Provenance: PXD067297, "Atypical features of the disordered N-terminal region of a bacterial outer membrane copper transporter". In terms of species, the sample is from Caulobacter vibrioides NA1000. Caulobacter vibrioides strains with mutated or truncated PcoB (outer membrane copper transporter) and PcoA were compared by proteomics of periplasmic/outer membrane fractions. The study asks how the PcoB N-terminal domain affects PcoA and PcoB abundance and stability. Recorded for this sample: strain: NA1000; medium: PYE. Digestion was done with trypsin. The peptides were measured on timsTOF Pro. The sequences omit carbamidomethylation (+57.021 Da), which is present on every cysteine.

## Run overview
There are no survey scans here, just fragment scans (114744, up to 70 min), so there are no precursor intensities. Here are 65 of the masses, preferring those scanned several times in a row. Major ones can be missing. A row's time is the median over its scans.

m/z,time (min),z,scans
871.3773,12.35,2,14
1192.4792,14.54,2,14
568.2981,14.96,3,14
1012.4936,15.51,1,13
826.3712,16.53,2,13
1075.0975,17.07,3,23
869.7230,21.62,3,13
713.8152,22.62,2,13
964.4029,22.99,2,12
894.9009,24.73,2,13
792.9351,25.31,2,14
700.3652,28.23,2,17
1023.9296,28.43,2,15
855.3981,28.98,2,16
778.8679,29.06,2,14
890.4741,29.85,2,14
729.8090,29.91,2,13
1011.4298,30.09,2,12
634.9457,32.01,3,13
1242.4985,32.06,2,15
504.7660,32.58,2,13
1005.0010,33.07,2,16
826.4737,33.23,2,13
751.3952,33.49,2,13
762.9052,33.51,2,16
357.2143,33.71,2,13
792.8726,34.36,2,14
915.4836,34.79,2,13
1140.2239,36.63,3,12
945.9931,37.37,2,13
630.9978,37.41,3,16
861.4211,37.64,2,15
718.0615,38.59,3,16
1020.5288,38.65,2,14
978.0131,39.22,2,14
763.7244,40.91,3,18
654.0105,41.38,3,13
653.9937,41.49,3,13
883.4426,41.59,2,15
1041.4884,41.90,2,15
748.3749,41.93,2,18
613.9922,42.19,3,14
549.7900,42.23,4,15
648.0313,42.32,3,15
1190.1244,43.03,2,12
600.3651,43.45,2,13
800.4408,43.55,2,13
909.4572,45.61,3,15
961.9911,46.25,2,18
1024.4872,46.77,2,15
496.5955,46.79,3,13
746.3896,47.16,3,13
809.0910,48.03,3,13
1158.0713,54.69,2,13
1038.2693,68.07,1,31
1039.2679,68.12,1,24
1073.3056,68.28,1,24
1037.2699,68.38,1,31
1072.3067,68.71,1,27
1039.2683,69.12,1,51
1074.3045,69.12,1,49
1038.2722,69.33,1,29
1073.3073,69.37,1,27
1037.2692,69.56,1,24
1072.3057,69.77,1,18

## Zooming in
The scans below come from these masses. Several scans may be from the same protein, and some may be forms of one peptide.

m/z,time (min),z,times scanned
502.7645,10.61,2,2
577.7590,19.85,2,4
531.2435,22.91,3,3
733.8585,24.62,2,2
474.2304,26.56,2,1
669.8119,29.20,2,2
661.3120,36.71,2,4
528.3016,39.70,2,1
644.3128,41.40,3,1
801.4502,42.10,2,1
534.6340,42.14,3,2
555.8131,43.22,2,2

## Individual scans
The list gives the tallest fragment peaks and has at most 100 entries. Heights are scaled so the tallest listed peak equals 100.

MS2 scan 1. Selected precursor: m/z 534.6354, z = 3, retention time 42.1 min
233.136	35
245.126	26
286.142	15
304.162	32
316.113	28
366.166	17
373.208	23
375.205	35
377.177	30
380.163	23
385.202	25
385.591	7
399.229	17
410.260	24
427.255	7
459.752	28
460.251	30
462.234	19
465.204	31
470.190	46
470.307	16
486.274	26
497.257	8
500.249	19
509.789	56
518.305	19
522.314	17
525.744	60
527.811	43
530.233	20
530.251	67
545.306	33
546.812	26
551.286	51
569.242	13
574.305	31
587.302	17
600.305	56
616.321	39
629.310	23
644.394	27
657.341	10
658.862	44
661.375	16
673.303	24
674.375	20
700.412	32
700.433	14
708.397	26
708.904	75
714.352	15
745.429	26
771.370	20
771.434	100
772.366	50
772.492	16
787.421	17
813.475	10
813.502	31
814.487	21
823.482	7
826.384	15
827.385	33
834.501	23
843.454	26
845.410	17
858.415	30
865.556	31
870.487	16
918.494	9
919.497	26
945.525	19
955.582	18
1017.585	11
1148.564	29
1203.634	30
Leading candidate: SVVLDAVFLKPEER
Probability correct: 0.99
Other contenders: none in contention
What each peak is: 771.434 (y6), 530.251 (y4), 658.862 (y11++), 527.811 (b10-H2O++), 304.162 (y2), 460.251 (y7++ 13C), 1203.634 (y10), 459.752 (y7++), 708.397 (y12++), 1017.585 (y8), 918.494 (y7)

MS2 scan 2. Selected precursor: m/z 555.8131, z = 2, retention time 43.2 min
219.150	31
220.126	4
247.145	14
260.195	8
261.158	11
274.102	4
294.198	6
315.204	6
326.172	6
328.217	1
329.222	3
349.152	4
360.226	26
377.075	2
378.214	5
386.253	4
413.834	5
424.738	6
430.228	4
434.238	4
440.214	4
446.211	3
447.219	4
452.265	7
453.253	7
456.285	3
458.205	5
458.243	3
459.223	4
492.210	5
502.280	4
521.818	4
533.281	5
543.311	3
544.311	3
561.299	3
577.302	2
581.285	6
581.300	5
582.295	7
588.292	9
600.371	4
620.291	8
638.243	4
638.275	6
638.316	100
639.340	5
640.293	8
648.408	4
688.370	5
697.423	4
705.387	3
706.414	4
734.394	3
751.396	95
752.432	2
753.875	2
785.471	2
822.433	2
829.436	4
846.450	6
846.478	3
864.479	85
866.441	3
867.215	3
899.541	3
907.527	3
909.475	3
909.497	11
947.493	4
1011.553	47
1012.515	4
Leading candidate: VFLIGESAFK
Probability correct: 0.99
Other contenders: none in contention
What each peak is: 638.316 (y6), 751.396 (y7), 864.479 (y8), 1011.553 (y9), 219.150 (a2), 360.226 (b3), 247.145 (b2), 581.300 (y5), 434.238 (y4-H2O), 274.102 (internal GES), 846.478 (y8-H2O)

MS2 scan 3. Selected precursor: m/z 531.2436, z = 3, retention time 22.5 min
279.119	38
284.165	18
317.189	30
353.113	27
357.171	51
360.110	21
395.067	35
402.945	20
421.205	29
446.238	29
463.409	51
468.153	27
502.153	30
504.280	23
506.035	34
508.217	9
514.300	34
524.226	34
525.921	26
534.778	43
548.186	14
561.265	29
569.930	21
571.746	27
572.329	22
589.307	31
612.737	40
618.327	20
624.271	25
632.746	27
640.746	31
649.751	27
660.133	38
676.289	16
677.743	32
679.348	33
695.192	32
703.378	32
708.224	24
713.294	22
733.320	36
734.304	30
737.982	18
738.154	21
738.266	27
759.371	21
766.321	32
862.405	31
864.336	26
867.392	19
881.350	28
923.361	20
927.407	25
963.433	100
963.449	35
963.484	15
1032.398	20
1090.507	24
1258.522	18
Leading candidate: THVWAYTGDDEAAR
Probability correct: 0.90
Other contenders: none in contention
What each peak is: 733.320 (y7), 317.189 (y3), 446.238 (y4), 421.205 (b7-H2O++), 561.265 (y5), 676.289 (y6)

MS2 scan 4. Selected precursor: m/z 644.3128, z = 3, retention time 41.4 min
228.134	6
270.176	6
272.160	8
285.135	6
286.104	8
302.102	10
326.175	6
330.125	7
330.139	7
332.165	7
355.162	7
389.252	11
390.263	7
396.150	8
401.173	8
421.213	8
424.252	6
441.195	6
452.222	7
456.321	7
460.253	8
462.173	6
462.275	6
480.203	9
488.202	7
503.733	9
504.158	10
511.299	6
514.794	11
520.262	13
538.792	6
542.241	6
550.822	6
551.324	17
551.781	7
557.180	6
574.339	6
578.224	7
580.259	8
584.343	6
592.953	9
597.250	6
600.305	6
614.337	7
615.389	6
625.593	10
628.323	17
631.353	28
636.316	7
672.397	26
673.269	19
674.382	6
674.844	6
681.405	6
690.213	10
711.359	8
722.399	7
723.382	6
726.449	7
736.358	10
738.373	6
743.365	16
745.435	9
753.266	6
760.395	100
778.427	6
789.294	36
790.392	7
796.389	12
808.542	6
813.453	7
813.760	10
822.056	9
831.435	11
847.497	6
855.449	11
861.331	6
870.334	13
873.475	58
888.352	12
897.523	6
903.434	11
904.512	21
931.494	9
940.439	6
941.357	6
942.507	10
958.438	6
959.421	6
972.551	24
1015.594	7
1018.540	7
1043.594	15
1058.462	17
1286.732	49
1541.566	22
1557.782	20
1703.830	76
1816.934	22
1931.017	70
Leading candidate: VDDASDADVAVLENQLTR
Probability correct: 0.99
Other contenders: none in contention
What each peak is: 760.395 (y6), 873.475 (y7), 789.294 (b8), 631.353 (y5), 972.551 (y8), 1058.462 (b11), 743.365 (y6-NH3), 1043.594 (y9), 870.334 (b9-H2O), 888.352 (b9), 389.252 (y3), 401.173 (b4), 330.125 (b3), 488.202 (b5), 614.337 (y5-NH3)

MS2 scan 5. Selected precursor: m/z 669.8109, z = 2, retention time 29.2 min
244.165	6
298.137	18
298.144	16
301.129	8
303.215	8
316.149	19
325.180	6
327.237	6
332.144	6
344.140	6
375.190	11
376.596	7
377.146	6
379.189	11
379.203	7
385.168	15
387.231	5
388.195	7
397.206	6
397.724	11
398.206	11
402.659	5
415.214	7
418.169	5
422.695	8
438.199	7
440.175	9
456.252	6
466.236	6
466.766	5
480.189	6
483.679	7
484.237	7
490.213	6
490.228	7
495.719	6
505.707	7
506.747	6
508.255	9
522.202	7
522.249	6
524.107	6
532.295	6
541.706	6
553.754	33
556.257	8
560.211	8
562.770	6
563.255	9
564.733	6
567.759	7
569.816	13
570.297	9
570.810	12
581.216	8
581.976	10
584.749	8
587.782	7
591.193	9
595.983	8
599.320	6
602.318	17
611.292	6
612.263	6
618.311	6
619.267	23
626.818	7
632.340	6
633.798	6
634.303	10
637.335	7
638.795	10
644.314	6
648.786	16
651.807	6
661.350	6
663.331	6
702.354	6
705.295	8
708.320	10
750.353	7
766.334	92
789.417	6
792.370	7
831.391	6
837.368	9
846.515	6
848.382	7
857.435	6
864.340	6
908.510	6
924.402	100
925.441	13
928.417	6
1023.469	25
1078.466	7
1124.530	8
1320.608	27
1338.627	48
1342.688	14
Leading candidate: VDTVSAFEDEAR
Probability correct: 0.99
Other contenders: none in contention
What each peak is: 924.402 (y8), 766.334 (y6), 553.754 (y10-H2O++), 1023.469 (y9), 619.267 (y5), 316.149 (b3), 298.137 (b3-H2O), 837.368 (y7), 1124.530 (y10), 484.237 (b5-H2O), 490.228 (y4), 415.214 (b4), 562.770 (y10++), 831.391 (b8-H2O), 397.206 (b4-H2O), 702.354 (b7-H2O)

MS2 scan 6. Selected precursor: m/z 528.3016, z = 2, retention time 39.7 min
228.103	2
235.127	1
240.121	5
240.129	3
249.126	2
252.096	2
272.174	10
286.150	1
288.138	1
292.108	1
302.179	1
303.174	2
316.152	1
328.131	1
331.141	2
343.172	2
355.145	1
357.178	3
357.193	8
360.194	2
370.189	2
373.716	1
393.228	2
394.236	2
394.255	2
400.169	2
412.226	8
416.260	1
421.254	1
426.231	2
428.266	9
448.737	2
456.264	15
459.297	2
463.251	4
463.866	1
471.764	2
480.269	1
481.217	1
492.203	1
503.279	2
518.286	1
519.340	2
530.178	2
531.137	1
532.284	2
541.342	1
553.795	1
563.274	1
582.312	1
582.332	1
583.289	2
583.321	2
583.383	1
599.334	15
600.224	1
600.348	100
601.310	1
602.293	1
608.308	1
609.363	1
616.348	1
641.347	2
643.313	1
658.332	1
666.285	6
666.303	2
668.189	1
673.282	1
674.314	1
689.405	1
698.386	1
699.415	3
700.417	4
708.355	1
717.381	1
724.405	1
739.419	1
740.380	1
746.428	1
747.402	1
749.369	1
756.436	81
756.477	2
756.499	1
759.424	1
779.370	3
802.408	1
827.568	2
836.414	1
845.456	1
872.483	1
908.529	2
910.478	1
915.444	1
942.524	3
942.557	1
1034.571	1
Leading candidate: LWGVPSLQR
Probability correct: 0.99
Other contenders: none in contention
What each peak is: 600.348 (y5), 756.436 (y7), 456.264 (b4), 272.174 (a2), 428.266 (a4), 357.193 (b3), 463.251 (y8-NH3++), 699.415 (y6), 942.524 (y8), 583.321 (y5-NH3), 471.764 (y8++), 303.174 (y2), 582.332 (y5-H2O), 286.150 (y2-NH3), 416.260 (y3), 739.419 (y7-NH3)

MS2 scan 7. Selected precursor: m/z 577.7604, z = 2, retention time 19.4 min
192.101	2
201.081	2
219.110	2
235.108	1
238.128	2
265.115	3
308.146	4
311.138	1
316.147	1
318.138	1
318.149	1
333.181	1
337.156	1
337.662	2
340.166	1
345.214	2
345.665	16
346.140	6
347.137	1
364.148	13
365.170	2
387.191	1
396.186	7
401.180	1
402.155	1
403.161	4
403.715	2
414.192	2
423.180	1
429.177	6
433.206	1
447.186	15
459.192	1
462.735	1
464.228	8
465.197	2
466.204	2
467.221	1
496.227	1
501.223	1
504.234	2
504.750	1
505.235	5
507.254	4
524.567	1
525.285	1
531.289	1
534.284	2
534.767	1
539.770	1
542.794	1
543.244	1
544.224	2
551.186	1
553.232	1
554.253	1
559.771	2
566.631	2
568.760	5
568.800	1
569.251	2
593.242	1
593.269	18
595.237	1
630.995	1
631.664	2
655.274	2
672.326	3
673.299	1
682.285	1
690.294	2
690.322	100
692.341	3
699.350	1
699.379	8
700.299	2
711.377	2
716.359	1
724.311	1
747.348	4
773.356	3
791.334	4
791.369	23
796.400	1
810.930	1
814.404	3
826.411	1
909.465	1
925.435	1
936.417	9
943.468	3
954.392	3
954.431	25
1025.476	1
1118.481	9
Leading candidate: EAYTPEMSAR
Probability correct: 0.99
Other contenders: none in contention
What each peak is: 690.322 (y6), 954.431 (y8), 791.369 (y7), 593.269 (y5), 345.665 (y6++), 447.186 (b4-H2O), 364.148 (b3), 936.417 (y8-H2O), 464.228 (y4), 396.186 (y7++), 346.140 (b3-H2O), 568.760 (prec-H2O++), 773.356 (y7-H2O), 569.251 (prec-NH3++), 465.197 (b4), 504.234 (y9-H2O++), 1025.476 (y9), 433.206 (internal AYTP), 337.156 (y6-NH3++), 235.108 (internal AY), 459.192 (internal TPEM), 673.299 (y6-NH3)

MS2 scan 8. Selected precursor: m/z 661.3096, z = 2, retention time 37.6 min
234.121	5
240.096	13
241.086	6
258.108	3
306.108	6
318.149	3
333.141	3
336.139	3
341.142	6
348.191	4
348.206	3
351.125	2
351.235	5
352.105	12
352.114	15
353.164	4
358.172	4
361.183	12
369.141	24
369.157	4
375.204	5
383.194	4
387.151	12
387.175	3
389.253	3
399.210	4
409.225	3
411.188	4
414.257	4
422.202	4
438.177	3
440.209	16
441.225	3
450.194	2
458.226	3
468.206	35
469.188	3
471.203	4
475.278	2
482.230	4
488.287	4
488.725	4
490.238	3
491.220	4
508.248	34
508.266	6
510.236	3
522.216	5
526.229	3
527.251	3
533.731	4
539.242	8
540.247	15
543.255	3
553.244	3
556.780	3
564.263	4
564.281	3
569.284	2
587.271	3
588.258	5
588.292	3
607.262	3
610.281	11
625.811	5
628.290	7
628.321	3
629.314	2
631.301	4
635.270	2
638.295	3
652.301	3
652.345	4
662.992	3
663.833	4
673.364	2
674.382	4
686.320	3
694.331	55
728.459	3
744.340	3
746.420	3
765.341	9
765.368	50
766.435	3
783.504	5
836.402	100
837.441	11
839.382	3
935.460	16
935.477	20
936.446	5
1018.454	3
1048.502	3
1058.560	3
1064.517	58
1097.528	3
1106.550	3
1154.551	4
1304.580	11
Leading candidate: EQEVAAWFGER
Probability correct: 0.99
Other contenders: none in contention
What each peak is: 836.402 (y7), 1064.517 (y9), 694.331 (y5), 765.368 (y6), 468.206 (b4-H2O), 508.248 (y4), 369.141 (b3-H2O), 935.477 (y8), 240.096 (b2-H2O), 361.183 (y3), 387.151 (b3), 610.281 (b6-H2O), 539.242 (b5-H2O), 628.290 (b6), 241.086 (b2-NH3), 491.220 (y4-NH3), 383.194 (y6++), 490.238 (y4-H2O), 1018.454 (b9), 258.108 (b2), 652.301 (prec-H2O++), 469.188 (b4-NH3)

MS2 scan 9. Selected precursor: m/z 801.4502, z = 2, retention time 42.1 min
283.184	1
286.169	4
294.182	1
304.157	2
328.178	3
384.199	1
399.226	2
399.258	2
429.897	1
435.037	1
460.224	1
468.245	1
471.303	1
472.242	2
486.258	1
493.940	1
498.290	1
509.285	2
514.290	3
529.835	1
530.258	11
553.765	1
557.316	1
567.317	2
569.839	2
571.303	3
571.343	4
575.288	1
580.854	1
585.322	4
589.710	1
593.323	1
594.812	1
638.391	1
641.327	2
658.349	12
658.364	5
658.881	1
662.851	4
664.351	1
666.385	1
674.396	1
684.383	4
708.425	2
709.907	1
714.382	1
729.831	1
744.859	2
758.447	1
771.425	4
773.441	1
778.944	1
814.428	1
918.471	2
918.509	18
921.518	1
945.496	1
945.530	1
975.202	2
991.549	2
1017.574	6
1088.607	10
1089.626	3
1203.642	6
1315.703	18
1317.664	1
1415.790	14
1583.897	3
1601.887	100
The same neutral mass as scan 1, at another charge and at about the same time. Recurring here: that scan's y2, y4, y6, y7, y8 and y10.
Leading candidate: SVVLDAVFLKPEER
Probability correct: 0.99
Other contenders: none in contention
What each peak is: 1601.887 (prec), 918.509 (y7), 1415.790 (y12), 658.349 (y5), 530.258 (y4), 1088.607 (y9), 1017.574 (y8), 1203.642 (y10), 684.383 (b7), 771.425 (y6), 585.322 (b6), 514.290 (b5), 304.157 (y2), 399.226 (internal VLDA), 399.258 (b4), 567.317 (b6-H2O), 641.327 (y5-NH3), 509.285 (y8++), 593.323 (y10-H2O++), 666.385 (b7-H2O), 714.382 (b13++)

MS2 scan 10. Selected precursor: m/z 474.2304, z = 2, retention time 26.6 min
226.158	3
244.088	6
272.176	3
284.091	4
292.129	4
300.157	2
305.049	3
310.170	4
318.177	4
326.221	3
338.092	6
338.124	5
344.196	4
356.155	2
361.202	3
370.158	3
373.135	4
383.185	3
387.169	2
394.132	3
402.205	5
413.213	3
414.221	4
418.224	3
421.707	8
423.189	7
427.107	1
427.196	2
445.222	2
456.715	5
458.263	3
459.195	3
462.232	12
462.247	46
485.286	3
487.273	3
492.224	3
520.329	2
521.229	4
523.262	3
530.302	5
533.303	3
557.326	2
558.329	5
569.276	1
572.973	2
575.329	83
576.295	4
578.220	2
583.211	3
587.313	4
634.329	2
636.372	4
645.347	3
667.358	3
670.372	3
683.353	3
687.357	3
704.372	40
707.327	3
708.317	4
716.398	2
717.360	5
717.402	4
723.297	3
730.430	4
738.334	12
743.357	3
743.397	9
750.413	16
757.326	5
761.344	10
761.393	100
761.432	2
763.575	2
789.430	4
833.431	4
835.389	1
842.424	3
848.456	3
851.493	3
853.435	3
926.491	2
Leading candidate: DAGEITWR
Probability correct: 0.99
Other contenders: none in contention
What each peak is: 761.393 (y6), 575.329 (y4), 462.247 (y3), 704.372 (y5), 373.135 (b4), 361.202 (y2), 300.157 (internal GEI), 445.222 (y3-NH3)

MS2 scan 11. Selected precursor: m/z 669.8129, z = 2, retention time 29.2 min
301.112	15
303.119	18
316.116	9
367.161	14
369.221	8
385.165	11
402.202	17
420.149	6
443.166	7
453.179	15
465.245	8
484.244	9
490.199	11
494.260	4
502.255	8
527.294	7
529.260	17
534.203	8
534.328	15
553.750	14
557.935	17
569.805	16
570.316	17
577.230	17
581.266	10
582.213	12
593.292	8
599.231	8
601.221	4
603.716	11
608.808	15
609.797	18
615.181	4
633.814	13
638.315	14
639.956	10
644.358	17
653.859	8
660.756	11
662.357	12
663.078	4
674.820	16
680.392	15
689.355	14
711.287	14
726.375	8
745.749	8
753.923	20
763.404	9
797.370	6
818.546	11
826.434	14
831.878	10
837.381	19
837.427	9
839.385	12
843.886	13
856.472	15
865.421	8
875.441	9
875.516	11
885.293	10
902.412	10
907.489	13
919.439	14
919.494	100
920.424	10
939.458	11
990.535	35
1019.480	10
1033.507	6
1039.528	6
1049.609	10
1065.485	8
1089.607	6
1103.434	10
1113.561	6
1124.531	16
Leading candidate: VDTVSAFEDEAR
Probability correct: 0.60
Other contenders: none in contention
What each peak is: 837.381 (y7), 1124.531 (y10), 553.750 (y10-H2O++), 484.244 (b5-H2O), 502.255 (b5)

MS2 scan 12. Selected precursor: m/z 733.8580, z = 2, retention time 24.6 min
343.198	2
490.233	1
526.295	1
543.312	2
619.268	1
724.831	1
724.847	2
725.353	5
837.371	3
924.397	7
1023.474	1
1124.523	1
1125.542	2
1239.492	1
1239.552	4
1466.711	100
Relative to scan 5, the neutral mass is about 128.09 Da heavier. The peaks in common include that scan's y4, y5, y7, y8, y9 and y10. Shifted by that mass: that scan's b4 to 543.312 (b5 here).
Leading candidate: KVDTVSAFEDEAR
Probability correct: 0.99
Other contenders: none in contention
What each peak is: 1466.711 (prec), 924.397 (y8), 725.353 (prec-NH3++), 1239.552 (y11), 837.371 (y7), 343.198 (b3), 543.312 (b5), 724.847 (prec-H2O++), 1023.474 (y9), 490.233 (y4), 619.268 (y5), 1124.523 (y10), 526.295 (b5-NH3)

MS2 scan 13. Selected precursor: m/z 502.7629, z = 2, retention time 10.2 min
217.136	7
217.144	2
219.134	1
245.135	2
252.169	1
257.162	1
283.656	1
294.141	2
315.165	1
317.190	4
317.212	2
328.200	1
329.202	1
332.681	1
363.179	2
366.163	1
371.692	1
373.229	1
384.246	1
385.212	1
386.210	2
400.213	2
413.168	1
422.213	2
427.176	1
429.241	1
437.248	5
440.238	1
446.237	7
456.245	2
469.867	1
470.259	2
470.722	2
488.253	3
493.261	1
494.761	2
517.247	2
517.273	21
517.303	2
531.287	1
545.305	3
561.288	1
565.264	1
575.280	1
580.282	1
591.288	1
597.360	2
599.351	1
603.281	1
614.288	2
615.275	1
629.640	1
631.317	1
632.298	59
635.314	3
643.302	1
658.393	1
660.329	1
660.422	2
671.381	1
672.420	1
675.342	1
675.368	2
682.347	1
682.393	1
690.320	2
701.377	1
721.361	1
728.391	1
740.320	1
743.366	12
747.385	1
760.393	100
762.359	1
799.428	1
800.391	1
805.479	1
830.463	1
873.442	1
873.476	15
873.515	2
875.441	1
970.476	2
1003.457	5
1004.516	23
Leading candidate: MIKDAEAAR
Probability correct: 0.99
Other contenders: none in contention
What each peak is: 760.393 (y7), 632.298 (y6), 1004.516 (prec), 517.273 (y5), 873.476 (y8), 743.366 (y7-NH3), 446.237 (y4), 217.136 (a2), 437.248 (y8++), 317.190 (y3), 488.253 (b4), 614.288 (y6-H2O), 245.135 (b2), 373.229 (b3), 615.275 (y6-NH3), 315.165 (internal KDA), 371.692 (y7-H2O++)

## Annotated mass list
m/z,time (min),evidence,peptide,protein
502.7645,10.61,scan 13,MIKDAEAAR,Gluconate kinase (A0A0H3C6T3)
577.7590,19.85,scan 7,EAYTPEMSAR,Gluconate kinase (A0A0H3C6T3)
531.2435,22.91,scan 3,THVWAYTGDDEAAR,Gluconate kinase (A0A0H3C6T3)
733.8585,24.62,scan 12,KVDTVSAFEDEAR,Gluconate kinase (A0A0H3C6T3)
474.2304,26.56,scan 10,DAGEITWR,Gluconate kinase (A0A0H3C6T3)
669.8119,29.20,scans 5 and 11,VDTVSAFEDEAR,Gluconate kinase (A0A0H3C6T3)
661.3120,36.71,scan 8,EQEVAAWFGER,Gluconate kinase (A0A0H3C6T3)
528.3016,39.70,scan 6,LWGVPSLQR,Gluconate kinase (A0A0H3C6T3)
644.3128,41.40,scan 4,VDDASDADVAVLENQLTR,Gluconate kinase (A0A0H3C6T3)
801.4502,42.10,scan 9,SVVLDAVFLKPEER,Gluconate kinase (A0A0H3C6T3)
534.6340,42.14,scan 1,SVVLDAVFLKPEER,Gluconate kinase (A0A0H3C6T3)
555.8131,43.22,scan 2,VFLIGESAFK,Gluconate kinase (A0A0H3C6T3)

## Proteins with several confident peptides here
- Scans 1, 2, 3, 4, 5, 6, 7, 8, 9, 10, 12 and 13: 11 peptides of Gluconate kinase (CCNA_00968, A0A0H3C6T3). These scans cover residues 1-20, 32-41, 298-311, 368-376, 380-389, 407-420 and 454-492 of its 499 residues. Scan 11 may belong here too.